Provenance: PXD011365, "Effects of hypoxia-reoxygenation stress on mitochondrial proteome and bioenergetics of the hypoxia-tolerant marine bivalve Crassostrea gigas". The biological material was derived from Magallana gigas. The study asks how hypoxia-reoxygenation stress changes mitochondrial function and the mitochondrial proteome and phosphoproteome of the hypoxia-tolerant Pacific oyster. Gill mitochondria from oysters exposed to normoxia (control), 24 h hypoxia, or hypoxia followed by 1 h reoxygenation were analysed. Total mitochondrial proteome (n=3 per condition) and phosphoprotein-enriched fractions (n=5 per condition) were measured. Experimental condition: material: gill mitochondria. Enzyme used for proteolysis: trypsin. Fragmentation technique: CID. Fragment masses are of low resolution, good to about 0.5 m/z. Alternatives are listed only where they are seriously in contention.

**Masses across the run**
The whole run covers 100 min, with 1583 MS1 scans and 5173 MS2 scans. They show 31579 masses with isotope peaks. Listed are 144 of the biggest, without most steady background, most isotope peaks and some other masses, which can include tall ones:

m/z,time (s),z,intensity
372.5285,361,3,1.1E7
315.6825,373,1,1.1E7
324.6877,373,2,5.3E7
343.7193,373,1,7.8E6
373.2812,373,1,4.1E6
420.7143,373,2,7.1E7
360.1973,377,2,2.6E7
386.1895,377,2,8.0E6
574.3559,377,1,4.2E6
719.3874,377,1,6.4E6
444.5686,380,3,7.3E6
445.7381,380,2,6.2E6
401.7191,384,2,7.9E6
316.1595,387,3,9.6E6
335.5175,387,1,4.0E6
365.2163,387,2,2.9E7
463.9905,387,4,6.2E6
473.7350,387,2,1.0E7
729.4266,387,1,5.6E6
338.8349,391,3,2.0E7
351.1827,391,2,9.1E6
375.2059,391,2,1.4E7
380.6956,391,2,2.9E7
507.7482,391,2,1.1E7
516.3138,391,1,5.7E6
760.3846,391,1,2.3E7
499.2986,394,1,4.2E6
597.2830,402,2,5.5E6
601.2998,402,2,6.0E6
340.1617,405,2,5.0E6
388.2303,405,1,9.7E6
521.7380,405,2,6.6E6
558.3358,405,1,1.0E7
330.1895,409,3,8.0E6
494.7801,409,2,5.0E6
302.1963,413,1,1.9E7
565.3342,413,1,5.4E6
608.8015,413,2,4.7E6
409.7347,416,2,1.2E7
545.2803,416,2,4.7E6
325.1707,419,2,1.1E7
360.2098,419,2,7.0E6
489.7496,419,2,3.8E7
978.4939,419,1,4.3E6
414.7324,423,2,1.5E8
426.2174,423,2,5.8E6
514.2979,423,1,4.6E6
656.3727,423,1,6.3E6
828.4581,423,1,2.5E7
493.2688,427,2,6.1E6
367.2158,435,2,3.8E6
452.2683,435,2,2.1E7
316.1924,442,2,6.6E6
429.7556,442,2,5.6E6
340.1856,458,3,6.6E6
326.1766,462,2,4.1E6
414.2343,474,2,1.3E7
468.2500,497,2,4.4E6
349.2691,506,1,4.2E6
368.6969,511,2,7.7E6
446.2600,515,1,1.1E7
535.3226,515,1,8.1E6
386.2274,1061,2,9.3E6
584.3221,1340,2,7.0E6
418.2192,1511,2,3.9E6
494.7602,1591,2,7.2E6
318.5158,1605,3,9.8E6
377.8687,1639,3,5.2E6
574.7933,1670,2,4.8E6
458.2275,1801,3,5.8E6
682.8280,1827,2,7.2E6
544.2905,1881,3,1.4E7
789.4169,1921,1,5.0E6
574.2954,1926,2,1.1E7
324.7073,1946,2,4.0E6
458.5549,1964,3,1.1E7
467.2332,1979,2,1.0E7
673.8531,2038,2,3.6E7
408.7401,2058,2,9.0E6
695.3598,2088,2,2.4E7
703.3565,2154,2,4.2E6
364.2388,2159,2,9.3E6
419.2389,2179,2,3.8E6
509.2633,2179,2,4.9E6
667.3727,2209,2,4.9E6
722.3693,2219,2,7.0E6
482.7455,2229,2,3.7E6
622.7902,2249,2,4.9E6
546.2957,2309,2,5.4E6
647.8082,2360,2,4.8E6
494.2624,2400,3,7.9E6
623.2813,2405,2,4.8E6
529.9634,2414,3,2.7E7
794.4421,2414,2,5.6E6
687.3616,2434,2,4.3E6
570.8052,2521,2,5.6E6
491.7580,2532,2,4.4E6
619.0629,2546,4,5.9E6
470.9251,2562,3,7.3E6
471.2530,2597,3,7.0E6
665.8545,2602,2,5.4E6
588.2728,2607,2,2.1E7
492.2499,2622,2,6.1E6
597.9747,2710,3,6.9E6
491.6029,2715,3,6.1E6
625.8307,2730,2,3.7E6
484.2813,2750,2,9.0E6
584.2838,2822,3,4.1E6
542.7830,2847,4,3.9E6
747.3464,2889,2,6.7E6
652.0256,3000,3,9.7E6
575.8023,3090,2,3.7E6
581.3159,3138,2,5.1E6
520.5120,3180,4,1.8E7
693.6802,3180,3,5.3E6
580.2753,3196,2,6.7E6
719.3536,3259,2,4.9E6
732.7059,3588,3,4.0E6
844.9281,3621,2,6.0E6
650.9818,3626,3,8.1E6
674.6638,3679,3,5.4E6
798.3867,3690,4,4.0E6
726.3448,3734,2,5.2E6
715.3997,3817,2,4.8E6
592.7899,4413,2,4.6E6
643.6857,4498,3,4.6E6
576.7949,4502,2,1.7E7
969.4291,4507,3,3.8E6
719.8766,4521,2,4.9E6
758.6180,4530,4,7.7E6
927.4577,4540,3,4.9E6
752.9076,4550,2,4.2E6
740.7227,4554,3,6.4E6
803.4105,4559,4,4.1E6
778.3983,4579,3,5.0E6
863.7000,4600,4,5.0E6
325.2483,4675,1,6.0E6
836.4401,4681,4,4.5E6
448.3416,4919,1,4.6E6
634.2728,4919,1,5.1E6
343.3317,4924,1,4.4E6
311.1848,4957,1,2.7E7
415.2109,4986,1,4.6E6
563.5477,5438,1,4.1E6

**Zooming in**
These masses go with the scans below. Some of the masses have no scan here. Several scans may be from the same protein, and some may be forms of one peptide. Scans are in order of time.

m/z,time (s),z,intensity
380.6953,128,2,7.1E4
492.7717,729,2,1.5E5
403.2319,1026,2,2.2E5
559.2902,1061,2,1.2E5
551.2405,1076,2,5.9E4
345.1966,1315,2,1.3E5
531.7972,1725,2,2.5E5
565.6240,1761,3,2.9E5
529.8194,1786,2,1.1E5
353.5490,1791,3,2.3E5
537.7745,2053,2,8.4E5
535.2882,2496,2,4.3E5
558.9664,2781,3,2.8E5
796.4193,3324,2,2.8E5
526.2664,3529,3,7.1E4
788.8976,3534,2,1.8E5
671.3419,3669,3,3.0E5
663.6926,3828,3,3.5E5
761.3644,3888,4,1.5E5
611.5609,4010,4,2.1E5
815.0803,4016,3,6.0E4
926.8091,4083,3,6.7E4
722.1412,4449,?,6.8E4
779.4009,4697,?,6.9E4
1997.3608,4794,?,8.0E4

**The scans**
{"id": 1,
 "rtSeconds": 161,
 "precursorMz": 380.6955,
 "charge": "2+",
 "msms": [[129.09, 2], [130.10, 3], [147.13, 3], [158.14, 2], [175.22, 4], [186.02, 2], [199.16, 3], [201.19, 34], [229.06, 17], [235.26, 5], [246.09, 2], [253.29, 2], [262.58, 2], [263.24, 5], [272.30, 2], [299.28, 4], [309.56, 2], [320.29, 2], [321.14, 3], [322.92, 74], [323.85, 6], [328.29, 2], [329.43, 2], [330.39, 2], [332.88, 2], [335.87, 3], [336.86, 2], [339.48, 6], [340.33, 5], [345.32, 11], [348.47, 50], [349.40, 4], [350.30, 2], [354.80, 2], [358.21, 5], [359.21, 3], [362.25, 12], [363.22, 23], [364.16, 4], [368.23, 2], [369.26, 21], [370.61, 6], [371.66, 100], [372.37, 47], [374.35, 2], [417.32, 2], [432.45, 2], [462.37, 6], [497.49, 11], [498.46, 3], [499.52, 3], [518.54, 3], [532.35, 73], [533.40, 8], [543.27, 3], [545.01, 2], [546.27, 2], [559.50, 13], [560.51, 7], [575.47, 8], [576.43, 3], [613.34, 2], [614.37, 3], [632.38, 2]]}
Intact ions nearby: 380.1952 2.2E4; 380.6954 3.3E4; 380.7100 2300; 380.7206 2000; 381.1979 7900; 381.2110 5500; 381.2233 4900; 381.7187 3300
Marked peaks: no assignments
Putative peptide: none found

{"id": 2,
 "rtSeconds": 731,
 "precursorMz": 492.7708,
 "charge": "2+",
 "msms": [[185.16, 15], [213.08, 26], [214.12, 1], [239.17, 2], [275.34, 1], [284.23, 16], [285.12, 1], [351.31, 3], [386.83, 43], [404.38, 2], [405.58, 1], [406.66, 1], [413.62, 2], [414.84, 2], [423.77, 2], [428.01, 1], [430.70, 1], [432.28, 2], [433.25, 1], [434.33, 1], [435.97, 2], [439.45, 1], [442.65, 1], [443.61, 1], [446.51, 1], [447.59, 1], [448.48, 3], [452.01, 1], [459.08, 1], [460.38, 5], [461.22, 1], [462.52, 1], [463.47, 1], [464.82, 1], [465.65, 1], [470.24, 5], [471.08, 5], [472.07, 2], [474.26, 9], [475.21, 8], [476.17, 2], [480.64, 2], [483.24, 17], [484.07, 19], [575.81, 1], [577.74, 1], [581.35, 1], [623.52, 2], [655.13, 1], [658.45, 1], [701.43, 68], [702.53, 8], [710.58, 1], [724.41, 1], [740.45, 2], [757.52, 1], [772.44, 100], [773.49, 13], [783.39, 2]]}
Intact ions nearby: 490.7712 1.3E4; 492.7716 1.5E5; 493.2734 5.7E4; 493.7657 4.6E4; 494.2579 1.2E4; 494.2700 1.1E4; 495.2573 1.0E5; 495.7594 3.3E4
Marked peaks: 404.38 y4; 701.43 y7; 351.31 y7 2+; 772.44 y8; 386.83 y8 2+; 213.08 b2; 284.23 b3; 185.16 a2; 484.07 precursor-H2O 2+; 702.53 y7 isotope; 773.49 y8 isotope
Putative peptide: LVAPAEEAGK, firm, 99%
From: Vacuolar protein sorting-associated protein 13A (A0A8W8NVU0, Magallana gigas)

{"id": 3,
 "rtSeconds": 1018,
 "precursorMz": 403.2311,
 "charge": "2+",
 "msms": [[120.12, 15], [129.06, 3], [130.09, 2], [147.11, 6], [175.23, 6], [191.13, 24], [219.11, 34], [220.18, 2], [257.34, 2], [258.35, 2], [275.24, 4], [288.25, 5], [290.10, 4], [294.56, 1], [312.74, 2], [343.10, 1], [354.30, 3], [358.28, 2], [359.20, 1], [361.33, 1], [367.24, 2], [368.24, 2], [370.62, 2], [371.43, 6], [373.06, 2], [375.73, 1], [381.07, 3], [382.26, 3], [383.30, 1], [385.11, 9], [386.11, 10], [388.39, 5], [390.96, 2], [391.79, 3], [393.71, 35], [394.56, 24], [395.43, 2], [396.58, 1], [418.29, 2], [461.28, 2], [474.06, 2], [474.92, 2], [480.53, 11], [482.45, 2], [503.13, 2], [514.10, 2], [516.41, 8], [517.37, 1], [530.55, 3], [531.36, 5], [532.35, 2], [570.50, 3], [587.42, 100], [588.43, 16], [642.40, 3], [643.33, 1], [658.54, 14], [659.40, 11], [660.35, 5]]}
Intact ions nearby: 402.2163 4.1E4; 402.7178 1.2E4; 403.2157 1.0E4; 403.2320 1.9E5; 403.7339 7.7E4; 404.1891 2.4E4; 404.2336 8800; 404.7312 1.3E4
Marked peaks: 147.11 y1; 275.24 y2; 388.39 y3; 516.41 y4; 587.42 y5; 658.54 y6; 219.11 b2; 290.10 b3; 531.36 b5; 642.40 b6-NH3; 191.13 a2; 517.37 y4 isotope; 532.35 b5 isotope; 588.43 y5 isotope; 643.33 b6-NH3 isotope
Putative peptide: FAAQLQK, firm, 99%
From: Vacuolar protein sorting-associated protein 13A (A0A8W8NVU0, Magallana gigas)

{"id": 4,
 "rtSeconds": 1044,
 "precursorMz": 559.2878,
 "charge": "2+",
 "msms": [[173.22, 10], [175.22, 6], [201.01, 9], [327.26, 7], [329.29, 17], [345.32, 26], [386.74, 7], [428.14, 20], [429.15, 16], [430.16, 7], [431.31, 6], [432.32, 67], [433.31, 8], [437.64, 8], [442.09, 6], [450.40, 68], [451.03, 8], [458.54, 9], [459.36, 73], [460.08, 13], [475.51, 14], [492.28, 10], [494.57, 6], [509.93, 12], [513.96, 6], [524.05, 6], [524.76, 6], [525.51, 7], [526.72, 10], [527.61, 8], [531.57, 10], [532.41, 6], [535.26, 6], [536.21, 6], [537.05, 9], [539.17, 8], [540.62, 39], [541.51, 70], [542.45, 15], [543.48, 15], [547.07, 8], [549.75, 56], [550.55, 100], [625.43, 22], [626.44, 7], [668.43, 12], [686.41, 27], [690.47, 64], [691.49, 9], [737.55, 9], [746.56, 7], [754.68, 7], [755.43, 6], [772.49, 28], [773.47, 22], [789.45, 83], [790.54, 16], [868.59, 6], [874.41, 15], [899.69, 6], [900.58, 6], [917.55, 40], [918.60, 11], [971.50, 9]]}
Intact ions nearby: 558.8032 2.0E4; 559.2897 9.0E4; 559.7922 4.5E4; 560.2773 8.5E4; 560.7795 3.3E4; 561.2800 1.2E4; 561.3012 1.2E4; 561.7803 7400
Marked peaks: 345.32 y3; 432.32 y4; 690.47 y6; 789.45 y7; 917.55 y8; 459.36 y8 2+; 329.29 b3; 686.41 b6; 773.47 b7; 971.50 b9; 327.26 y3-H2O; 772.49 y7-NH3; 900.58 y8-NH3; 668.43 b6-H2O; 173.22 a2; 550.55 precursor-H2O 2+; 433.31 y4 isotope; 691.49 y6 isotope; 790.54 y7 isotope; 918.60 y8 isotope
Putative peptide: SLQVEESPTK, firm, 98%
From: a variant or close relative of Vacuolar protein sorting-associated protein 13A (A0A8W8NVU0, Magallana gigas)

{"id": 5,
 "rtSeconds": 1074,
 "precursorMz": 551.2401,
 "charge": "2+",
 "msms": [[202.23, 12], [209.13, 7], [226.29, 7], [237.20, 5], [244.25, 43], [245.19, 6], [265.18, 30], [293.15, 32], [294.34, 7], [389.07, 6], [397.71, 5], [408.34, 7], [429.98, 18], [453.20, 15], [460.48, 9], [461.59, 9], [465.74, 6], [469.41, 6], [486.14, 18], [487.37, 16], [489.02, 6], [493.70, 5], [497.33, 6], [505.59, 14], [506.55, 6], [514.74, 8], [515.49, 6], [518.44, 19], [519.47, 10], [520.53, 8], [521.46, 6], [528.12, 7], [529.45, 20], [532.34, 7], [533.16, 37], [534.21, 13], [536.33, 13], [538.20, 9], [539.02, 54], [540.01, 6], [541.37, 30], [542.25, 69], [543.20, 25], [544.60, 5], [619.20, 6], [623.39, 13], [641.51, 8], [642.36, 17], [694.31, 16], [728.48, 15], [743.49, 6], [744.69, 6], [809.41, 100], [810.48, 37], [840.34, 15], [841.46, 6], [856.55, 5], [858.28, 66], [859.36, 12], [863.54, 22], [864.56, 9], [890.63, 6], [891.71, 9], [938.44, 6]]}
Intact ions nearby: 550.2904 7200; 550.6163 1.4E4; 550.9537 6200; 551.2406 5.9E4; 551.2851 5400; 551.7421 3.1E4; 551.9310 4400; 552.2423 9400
Marked peaks: 244.25 y2; 460.48 y4; 623.39 y5; 694.31 y6; 809.41 y7; 938.44 y8; 293.15 b2; 408.34 b3; 642.36 b5; 743.49 b6; 858.28 b7; 226.29 y2-H2O; 840.34 b7-H2O; 265.18 a2; 542.25 precursor-H2O 2+; 810.48 y7 isotope; 841.46 b7-H2O isotope; 859.36 b7 isotope
Putative peptide: YEDAYTDPK, firm, 99%
From: Vacuolar protein sorting-associated protein 13A (A0A8W8NVU0, Magallana gigas)

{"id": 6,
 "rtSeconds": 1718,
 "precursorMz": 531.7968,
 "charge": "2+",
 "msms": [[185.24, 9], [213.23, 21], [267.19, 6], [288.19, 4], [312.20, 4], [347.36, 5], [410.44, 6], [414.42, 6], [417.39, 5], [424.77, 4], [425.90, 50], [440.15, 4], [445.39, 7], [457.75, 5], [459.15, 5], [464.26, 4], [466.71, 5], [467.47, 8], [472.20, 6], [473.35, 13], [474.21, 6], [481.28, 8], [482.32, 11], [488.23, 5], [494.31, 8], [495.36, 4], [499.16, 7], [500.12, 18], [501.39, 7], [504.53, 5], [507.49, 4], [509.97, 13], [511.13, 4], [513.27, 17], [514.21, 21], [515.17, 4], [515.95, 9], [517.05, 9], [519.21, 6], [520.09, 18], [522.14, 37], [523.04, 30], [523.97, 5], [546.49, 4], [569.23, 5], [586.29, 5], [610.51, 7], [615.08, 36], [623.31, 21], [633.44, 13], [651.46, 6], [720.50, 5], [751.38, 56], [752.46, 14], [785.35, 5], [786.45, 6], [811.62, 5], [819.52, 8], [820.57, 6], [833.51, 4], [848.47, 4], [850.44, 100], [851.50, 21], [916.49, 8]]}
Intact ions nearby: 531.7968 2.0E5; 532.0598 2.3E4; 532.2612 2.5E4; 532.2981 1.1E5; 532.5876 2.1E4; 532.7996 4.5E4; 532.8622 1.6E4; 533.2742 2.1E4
Marked peaks: 347.36 y3; 494.31 y4; 623.31 y5; 751.38 y6; 850.44 y7; 425.90 y7 2+; 482.32 y8 2+; 213.23 b2; 312.20 b3; 916.49 b8; 833.51 y7-NH3; 473.35 y8-H2O 2+; 785.35 b7-H2O; 786.45 b7-NH3; 185.24 a2; 752.46 y6 isotope; 851.50 y7 isotope
Putative peptide: VLVQEM(ox)SLK, firm, 99%
From: Vacuolar protein sorting-associated protein 13A (A0A8W8NVU0, Magallana gigas)

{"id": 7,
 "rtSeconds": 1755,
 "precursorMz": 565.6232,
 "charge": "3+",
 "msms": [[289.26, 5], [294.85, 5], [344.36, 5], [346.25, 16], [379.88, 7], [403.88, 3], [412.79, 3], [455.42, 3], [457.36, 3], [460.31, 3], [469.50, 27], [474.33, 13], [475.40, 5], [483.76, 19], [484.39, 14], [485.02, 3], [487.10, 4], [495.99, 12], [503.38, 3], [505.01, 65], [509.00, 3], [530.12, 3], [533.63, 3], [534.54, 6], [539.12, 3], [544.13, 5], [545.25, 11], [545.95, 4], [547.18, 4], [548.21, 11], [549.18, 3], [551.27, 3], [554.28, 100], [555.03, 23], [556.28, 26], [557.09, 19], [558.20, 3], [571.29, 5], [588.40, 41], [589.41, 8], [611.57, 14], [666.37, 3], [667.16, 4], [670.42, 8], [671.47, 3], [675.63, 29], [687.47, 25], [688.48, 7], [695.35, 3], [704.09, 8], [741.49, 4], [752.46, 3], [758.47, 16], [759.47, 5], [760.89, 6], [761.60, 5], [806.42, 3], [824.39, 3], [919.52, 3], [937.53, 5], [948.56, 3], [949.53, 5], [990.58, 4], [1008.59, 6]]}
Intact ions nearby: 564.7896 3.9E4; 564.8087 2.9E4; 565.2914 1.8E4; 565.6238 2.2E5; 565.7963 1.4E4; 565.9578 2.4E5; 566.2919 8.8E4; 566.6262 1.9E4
Marked peaks: 289.26 y2; 346.25 y3; 474.33 y4; 588.40 y5; 687.47 y6; 758.47 y7; 824.39 b8; 412.79 b8 2+; 937.53 b9; 469.50 b9 2+; 1008.59 b10; 505.01 b10 2+; 554.28 b11 2+; 611.57 b12 2+; 675.63 b13 2+; 704.09 b14 2+; 670.42 y6-NH3; 806.42 b8-H2O; 919.52 b9-H2O; 990.58 b10-H2O; 495.99 b10-H2O 2+; 475.40 y4 isotope; 589.41 y5 isotope; 671.47 y6-NH3 isotope; 688.48 y6 isotope; 759.47 y7 isotope
Putative peptide: EGRPPTDALAVNQGNR, firm, 99%
From: Uncharacterized protein (A0A8W8I7E6, Magallana gigas)

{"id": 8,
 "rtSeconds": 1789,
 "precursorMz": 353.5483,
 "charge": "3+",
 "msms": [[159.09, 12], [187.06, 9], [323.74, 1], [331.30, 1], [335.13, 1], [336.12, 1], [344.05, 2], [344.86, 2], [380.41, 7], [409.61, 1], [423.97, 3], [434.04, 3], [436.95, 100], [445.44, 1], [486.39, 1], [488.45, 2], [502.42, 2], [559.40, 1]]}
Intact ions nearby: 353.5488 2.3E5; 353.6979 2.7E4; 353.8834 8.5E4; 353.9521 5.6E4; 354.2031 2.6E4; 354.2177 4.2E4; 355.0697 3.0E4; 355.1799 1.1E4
Marked peaks: 380.41 y6 2+; 436.95 y7 2+; 187.06 b2; 434.04 b8-H2O 2+; 159.09 a2
Putative peptide: SVLLVTDRR, good, 95%
From: Vacuolar protein sorting-associated protein 13A (A0A8W8NVU0, Magallana gigas)

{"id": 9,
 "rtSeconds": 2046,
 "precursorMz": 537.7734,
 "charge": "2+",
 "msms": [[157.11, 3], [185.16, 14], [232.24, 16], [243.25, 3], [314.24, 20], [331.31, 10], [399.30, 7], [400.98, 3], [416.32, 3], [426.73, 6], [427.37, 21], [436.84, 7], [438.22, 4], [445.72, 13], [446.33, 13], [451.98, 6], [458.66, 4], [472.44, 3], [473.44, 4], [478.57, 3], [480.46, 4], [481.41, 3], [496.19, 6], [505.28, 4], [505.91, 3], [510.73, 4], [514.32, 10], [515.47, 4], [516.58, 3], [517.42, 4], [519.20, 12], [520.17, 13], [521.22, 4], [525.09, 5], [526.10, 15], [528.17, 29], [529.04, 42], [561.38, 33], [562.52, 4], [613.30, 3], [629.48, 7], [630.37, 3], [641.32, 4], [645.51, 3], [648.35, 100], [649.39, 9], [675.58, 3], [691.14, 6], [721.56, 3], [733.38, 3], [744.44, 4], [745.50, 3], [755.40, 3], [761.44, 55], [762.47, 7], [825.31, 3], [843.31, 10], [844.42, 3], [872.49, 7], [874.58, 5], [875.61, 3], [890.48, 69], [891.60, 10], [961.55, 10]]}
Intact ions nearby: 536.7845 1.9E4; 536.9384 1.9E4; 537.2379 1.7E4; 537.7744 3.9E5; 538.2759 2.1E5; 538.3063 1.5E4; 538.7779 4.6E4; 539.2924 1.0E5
Marked peaks: 232.24 y2; 331.31 y3; 446.33 y4; 561.38 y5; 648.35 y6; 761.44 y7; 890.48 y8; 445.72 y8 2+; 961.55 y9; 185.16 b2; 314.24 b3; 427.37 b4; 514.32 b5; 629.48 b6; 399.30 a4; 529.04 precursor-H2O 2+; 515.47 b5 isotope; 562.52 y5 isotope; 649.39 y6 isotope; 762.47 y7 isotope; 891.60 y8 isotope
Putative peptide: IAELSDDVGR, firm, 99%
From: Vacuolar protein sorting-associated protein 13A (A0A8W8NVU0, Magallana gigas)

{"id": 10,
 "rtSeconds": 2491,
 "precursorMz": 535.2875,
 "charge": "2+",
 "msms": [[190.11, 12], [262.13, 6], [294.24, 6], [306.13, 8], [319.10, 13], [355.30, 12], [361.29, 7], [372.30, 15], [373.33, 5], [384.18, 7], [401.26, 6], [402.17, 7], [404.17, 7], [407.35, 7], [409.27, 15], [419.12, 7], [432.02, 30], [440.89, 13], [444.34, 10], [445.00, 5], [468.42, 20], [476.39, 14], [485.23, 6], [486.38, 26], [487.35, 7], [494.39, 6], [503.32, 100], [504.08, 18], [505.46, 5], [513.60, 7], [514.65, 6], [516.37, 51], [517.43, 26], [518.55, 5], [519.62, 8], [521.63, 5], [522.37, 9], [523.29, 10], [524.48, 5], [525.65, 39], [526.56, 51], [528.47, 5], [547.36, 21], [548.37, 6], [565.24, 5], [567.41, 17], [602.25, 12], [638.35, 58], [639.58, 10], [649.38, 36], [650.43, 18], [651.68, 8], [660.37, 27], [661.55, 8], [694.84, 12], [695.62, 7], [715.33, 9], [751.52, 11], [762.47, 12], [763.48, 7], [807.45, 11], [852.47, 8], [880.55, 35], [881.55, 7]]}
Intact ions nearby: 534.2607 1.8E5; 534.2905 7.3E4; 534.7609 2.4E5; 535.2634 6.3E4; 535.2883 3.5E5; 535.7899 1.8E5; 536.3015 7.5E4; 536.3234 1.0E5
Marked peaks: 355.30 y3; 468.42 y4; 567.41 y5; 638.35 y6; 751.52 y7; 880.55 y8; 440.89 y8 2+; 190.11 b1; 319.10 b2; 503.32 b4; 602.25 b5; 715.33 b6; 852.47 b7; 485.23 b4-H2O; 404.17 a3; 432.02 b3 or y8-H2O 2+; 526.56 precursor-H2O 2+; 881.55 y8 isotope
Putative peptide: (ac)-M(ox)EIAVLHAK, firm, 99%
From: Ubiquitin-like domain-containing protein (A0A8W8LZ74, Magallana gigas)

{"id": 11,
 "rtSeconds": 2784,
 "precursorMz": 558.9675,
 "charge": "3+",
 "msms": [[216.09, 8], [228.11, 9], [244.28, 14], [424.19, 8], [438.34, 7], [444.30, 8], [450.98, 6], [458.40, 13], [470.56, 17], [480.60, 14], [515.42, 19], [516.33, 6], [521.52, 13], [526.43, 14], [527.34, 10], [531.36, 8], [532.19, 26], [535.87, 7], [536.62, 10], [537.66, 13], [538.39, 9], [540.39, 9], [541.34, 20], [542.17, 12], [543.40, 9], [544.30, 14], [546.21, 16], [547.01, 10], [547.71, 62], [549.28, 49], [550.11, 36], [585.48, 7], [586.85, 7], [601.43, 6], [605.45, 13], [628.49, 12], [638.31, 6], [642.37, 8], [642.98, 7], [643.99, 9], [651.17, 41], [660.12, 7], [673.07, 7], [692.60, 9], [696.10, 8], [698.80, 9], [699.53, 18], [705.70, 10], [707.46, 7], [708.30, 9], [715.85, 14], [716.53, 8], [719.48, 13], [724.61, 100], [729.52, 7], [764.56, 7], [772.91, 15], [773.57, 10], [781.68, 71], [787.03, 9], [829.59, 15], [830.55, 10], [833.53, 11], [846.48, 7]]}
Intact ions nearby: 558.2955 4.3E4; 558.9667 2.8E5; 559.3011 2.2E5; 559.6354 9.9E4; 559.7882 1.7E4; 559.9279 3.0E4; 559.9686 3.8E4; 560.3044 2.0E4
Marked peaks: 244.28 y2; 458.40 y4; 605.45 y5; 719.48 y6; 833.53 y7; 538.39 y9 2+; 586.85 y10 2+; 651.17 y11 2+; 724.61 y12 2+; 781.68 y13 2+; 228.11 b2; 729.52 b6; 535.87 b9 2+; 660.12 b11 2+; 716.53 b12 2+; 707.46 b12-H2O 2+
Putative peptide: LNM(ox)KPELNNFTLPK, firm, 99%
From: Vacuolar protein sorting-associated protein 13A (A0A8W8NVU0, Magallana gigas)

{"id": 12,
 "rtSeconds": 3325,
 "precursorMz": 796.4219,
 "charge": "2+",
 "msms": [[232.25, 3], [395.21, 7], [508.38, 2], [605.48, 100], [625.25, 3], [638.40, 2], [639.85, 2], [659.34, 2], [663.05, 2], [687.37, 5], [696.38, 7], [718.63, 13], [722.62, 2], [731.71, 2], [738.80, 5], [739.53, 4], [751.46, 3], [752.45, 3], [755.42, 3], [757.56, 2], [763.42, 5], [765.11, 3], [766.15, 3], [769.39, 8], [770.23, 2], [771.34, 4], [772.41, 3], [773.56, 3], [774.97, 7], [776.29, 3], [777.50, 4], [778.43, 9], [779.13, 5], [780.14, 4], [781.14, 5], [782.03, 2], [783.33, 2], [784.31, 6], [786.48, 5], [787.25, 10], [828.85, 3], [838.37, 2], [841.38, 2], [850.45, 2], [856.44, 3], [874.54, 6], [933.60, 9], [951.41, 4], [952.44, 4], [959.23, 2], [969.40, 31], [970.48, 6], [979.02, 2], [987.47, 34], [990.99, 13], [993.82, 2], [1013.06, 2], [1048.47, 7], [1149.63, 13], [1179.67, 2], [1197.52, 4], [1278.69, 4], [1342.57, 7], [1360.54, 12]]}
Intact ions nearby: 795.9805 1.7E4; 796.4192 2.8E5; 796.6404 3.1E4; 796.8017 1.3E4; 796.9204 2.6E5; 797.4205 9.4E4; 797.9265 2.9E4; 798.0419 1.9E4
Marked peaks: 232.25 y2; 395.21 y3; 508.38 y4; 605.48 y5; 718.63 y6; 933.60 y8; 1048.47 y9; 1149.63 y10; 1278.69 y11; 696.38 y12 2+; 659.34 b6; 874.54 b8; 987.47 b9; 1197.52 b11; 1360.54 b12; 769.39 b7-H2O; 856.44 b8-H2O; 969.40 b9-H2O; 1179.67 b11-H2O; 1342.57 b12-H2O; 770.23 b7-H2O isotope
Putative peptide: VTLETDQSLPLYGR, firm, 99%
From: Vacuolar protein sorting-associated protein 13A (A0A8W8NVU0, Magallana gigas)

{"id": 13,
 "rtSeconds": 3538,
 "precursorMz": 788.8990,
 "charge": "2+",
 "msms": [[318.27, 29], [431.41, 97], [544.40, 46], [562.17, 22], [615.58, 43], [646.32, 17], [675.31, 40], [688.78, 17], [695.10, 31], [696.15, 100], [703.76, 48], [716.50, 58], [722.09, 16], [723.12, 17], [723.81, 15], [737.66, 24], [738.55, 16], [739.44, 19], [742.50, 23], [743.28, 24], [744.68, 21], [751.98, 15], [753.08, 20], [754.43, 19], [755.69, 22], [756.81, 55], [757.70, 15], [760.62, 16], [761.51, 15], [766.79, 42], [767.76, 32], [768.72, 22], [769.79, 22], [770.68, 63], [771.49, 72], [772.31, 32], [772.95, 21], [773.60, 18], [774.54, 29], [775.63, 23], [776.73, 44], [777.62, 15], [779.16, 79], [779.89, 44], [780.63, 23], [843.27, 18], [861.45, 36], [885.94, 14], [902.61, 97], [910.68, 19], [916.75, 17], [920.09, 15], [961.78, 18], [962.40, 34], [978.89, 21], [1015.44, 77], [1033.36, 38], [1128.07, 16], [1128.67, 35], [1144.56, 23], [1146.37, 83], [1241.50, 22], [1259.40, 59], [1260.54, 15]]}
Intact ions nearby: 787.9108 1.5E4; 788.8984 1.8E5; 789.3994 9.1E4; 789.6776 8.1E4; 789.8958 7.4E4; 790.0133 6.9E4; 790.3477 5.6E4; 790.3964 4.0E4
Marked peaks: 318.27 y3; 431.41 y4; 544.40 y5; 615.58 y6; 716.50 y7; 902.61 y9; 1015.44 y10; 1144.56 y11; 646.32 y12 2+; 703.76 y13 2+; 562.17 b5; 675.31 b6; 861.45 b8; 962.40 b9; 1033.36 b10; 1146.37 b11; 843.27 b8-H2O; 1241.50 b12-H2O; 779.89 precursor-H2O 2+
Putative peptide: AVDM(ox)ELDATAILGNK, firm, 99%
From: Peroxiredoxin-5 (CGI_10027917, K1R7F8, Magallana gigas)

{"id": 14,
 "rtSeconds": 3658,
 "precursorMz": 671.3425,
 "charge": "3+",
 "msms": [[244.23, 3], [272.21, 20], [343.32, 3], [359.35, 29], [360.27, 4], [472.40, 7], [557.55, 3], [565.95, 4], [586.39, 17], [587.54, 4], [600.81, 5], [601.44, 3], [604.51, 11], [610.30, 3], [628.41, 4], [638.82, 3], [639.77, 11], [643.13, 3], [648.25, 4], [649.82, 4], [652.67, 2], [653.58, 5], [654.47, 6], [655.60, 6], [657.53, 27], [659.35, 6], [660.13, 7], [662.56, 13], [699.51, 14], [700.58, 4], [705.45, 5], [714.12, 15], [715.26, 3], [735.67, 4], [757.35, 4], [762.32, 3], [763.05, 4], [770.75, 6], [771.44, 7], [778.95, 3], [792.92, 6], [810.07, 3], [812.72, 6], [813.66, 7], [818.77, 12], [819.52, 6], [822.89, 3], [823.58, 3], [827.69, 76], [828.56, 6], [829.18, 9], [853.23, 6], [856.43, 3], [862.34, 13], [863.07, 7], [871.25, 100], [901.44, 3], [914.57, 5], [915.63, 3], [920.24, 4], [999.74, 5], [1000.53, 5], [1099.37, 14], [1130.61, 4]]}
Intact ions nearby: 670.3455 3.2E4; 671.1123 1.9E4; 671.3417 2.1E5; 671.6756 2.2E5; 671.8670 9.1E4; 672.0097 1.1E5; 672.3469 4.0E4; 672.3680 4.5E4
Marked peaks: 272.21 y2; 359.35 y3; 472.40 y4; 586.39 y5; 699.51 y6; 812.72 y7; 914.57 y16 2+; 600.81 b11 2+; 657.53 b12 2+; 714.12 b13 2+; 827.69 b15 2+; 871.25 b16 2+; 818.77 b15-H2O 2+; 862.34 b16-H2O 2+ or b16-NH3 2+; 360.27 y3 isotope; 587.54 y5 isotope; 700.58 y6 isotope
Putative peptide: SPHM(ox)DISTSDLILNISPR, good, 90%
From: Vacuolar protein sorting-associated protein 13A (A0A8W8NVU0, Magallana gigas)

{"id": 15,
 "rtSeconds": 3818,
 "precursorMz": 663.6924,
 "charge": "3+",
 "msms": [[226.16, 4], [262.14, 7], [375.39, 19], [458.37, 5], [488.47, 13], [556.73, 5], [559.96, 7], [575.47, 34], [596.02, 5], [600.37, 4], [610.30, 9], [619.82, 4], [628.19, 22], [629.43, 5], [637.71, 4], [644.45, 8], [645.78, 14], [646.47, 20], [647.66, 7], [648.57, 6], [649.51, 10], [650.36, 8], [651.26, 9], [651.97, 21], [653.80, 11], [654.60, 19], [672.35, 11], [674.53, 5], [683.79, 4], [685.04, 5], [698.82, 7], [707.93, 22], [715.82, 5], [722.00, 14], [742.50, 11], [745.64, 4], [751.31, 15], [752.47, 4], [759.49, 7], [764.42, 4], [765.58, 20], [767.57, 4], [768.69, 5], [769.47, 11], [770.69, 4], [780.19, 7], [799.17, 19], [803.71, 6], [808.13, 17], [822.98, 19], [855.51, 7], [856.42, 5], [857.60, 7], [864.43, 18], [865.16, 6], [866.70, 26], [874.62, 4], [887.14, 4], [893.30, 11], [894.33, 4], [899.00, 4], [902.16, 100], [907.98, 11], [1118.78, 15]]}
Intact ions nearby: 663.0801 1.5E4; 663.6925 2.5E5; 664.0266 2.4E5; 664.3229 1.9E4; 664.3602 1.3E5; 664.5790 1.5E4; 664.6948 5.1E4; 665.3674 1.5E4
Marked peaks: 262.14 y2; 375.39 y3; 488.47 y4; 575.47 y5; 674.53 y6; 803.71 y7; 874.62 y8; 1118.78 y10; 559.96 y10 2+; 672.35 y12 2+; 722.00 y13 2+; 765.58 y14 2+; 822.98 y15 2+; 866.70 y16 2+; 902.16 y17 2+; 646.47 b7; 707.93 b14 2+; 751.31 b15 2+; 808.13 b16 2+; 864.43 b17 2+; 907.98 b18 2+; 893.30 y17-H2O 2+; 649.51 b13-H2O 2+; 742.50 b15-H2O 2+; 799.17 b16-H2O 2+; 647.66 b7 isotope
Putative peptide: SVASDSVPKPFAEVSILSR, firm, 99%
From: Vacuolar protein sorting-associated protein 13A (A0A8W8NVU0, Magallana gigas)

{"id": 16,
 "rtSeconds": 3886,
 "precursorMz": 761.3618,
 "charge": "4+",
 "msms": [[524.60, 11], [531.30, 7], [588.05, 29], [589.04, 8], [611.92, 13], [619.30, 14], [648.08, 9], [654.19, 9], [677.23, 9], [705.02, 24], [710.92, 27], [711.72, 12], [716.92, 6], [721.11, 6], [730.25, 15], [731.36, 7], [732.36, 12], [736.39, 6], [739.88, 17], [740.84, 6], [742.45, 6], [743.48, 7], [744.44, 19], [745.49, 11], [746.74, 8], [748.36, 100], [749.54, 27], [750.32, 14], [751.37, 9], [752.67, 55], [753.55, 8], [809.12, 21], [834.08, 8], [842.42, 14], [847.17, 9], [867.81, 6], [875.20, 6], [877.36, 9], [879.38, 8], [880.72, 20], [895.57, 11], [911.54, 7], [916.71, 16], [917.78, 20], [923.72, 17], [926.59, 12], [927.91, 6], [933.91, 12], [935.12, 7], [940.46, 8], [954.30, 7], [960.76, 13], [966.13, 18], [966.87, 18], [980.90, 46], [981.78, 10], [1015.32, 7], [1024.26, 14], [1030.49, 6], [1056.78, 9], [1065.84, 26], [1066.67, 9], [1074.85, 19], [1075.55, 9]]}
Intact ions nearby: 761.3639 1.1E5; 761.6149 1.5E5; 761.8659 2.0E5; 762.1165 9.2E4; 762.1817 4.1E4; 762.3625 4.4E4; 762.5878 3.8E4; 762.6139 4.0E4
Marked peaks: 619.30 y5; 748.36 y6; 895.57 y7; 588.05 b10 2+; 980.90 b17 2+; 1024.26 b18 2+; 1074.85 b19 2+; 842.42 b15 2+ or b7-H2O; 877.36 y7-H2O or y15-H2O 2+; 749.54 y6 isotope
Putative peptide: LLTFTFHKADPEGPEFESTFENTEQK, good, 90%
From: Vacuolar protein sorting-associated protein 13A (A0A8W8NVU0, Magallana gigas)

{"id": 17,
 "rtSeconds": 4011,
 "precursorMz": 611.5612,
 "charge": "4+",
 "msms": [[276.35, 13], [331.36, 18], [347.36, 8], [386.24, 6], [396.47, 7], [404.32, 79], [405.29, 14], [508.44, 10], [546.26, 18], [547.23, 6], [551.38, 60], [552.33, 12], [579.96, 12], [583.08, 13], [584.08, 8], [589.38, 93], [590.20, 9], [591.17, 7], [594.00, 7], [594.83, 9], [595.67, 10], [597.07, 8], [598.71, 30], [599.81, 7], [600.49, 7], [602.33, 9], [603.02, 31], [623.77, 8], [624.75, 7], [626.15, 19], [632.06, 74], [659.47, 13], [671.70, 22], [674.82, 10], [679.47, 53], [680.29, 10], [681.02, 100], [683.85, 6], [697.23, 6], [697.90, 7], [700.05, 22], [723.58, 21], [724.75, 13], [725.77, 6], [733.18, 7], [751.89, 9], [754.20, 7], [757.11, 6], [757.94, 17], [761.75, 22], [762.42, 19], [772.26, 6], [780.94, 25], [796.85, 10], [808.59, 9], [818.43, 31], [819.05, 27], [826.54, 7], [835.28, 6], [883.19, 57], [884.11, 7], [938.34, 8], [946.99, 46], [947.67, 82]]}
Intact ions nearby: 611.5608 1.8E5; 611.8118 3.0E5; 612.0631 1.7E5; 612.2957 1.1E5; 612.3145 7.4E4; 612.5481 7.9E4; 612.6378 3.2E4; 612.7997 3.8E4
Marked peaks: 347.36 y3; 404.32 y4; 551.38 y5; 679.47 y6; 808.59 y7; 598.71 y10 2+; 757.94 y19 3+; 602.33 b6; 697.90 b12 2+; 818.43 b14 2+; 546.26 b14 3+; 883.19 b15 2+; 589.38 b15 3+; 946.99 b16 2+; 632.06 b16 3+; 681.02 b17 3+; 700.05 b18 3+; 723.58 b19 3+; 386.24 y4-H2O; 276.35 y2 or y5 2+; 405.29 y4 isotope; 552.33 y5 isotope; 680.29 y6 isotope
Putative peptide: ATQEGDEKKFIFQIEQFGATR, firm, 99%
From: Vacuolar protein sorting-associated protein 13A (A0A8W8NVU0, Magallana gigas)

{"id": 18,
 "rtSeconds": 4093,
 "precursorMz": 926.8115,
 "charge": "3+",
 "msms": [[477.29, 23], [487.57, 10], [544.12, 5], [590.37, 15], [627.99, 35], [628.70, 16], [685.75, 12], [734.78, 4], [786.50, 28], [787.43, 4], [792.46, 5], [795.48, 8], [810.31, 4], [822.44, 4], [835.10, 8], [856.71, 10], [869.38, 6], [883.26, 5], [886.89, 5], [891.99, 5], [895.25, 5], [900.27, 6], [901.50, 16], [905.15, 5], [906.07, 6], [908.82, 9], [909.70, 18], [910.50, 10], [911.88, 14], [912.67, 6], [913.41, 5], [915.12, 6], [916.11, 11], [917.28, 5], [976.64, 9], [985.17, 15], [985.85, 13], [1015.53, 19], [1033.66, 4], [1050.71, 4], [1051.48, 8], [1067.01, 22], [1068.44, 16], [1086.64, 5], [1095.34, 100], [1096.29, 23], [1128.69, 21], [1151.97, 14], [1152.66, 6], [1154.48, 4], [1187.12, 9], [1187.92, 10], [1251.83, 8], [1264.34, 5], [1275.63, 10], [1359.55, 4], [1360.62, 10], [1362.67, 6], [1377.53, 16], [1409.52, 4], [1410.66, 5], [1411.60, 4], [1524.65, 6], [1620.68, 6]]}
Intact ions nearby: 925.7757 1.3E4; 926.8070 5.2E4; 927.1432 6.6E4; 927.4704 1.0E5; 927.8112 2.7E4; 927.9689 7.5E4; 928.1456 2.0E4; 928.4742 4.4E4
Marked peaks: 487.57 y8 2+; 1086.64 y9; 544.12 y9 2+; 627.99 y11 2+; 685.75 y12 2+; 856.71 y15 2+; 985.17 y17 2+; 1067.01 y18 2+; 1095.34 y19 2+; 1151.97 y20 2+; 1187.12 y21 2+; 1251.83 y22 2+; 835.10 y22 3+; 477.29 b4; 590.37 b5; 810.31 b7; 1409.52 b12; 1524.65 b13; 792.46 b7-H2O
Putative peptide: LYEAIGYQENEVDPALPREFVAVR, good, 90%
From: Vacuolar protein sorting-associated protein 13A (A0A8W8NVU0, Magallana gigas)

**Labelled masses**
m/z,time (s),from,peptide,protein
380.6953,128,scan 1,not assigned,-
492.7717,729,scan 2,LVAPAEEAGK,Vacuolar protein sorting-associated protein 13A (A0A8W8NVU0)
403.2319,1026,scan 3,FAAQLQK,Vacuolar protein sorting-associated protein 13A (A0A8W8NVU0)
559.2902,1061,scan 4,SLQVEESPTK,a variant or close relative of Vacuolar protein sorting-associated protein 13A (A0A8W8NVU0)
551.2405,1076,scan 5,YEDAYTDPK,Vacuolar protein sorting-associated protein 13A (A0A8W8NVU0)
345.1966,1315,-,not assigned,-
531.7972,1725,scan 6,VLVQEM(ox)SLK,Vacuolar protein sorting-associated protein 13A (A0A8W8NVU0)
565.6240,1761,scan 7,EGRPPTDALAVNQGNR,Uncharacterized protein (A0A8W8I7E6)
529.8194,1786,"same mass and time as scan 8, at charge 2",SVLLVTDRR,Vacuolar protein sorting-associated protein 13A (A0A8W8NVU0)
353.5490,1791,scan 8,SVLLVTDRR,Vacuolar protein sorting-associated protein 13A (A0A8W8NVU0)
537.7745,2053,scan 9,IAELSDDVGR,Vacuolar protein sorting-associated protein 13A (A0A8W8NVU0)
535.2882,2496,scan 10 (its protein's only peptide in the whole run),(ac)-M(ox)EIAVLHAK,Ubiquitin-like domain-containing protein (A0A8W8LZ74) (rests on one peptide)
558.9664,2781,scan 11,LNM(ox)KPELNNFTLPK,Vacuolar protein sorting-associated protein 13A (A0A8W8NVU0)
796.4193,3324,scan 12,VTLETDQSLPLYGR,Vacuolar protein sorting-associated protein 13A (A0A8W8NVU0)
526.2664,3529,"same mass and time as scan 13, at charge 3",AVDM(ox)ELDATAILGNK,Peroxiredoxin-5 (K1R7F8)
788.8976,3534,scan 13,AVDM(ox)ELDATAILGNK,Peroxiredoxin-5 (K1R7F8)
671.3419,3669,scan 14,SPHM(ox)DISTSDLILNISPR,Vacuolar protein sorting-associated protein 13A (A0A8W8NVU0)
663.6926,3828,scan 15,SVASDSVPKPFAEVSILSR,Vacuolar protein sorting-associated protein 13A (A0A8W8NVU0)
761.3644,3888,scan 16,LLTFTFHKADPEGPEFESTFENTEQK,Vacuolar protein sorting-associated protein 13A (A0A8W8NVU0)
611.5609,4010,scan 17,ATQEGDEKKFIFQIEQFGATR,Vacuolar protein sorting-associated protein 13A (A0A8W8NVU0)
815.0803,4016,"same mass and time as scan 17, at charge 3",ATQEGDEKKFIFQIEQFGATR,Vacuolar protein sorting-associated protein 13A (A0A8W8NVU0)
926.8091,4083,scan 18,LYEAIGYQENEVDPALPREFVAVR,Vacuolar protein sorting-associated protein 13A (A0A8W8NVU0)
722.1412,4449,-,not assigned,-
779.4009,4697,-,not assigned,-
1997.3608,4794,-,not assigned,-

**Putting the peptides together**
- Scans 2, 3, 4, 5, 6, 8, 9, 11, 12, 14, 15, 16, 17 and 18: 14 peptides of Vacuolar protein sorting-associated protein 13A (A0A8W8NVU0, Magallana gigas) or of its close relatives.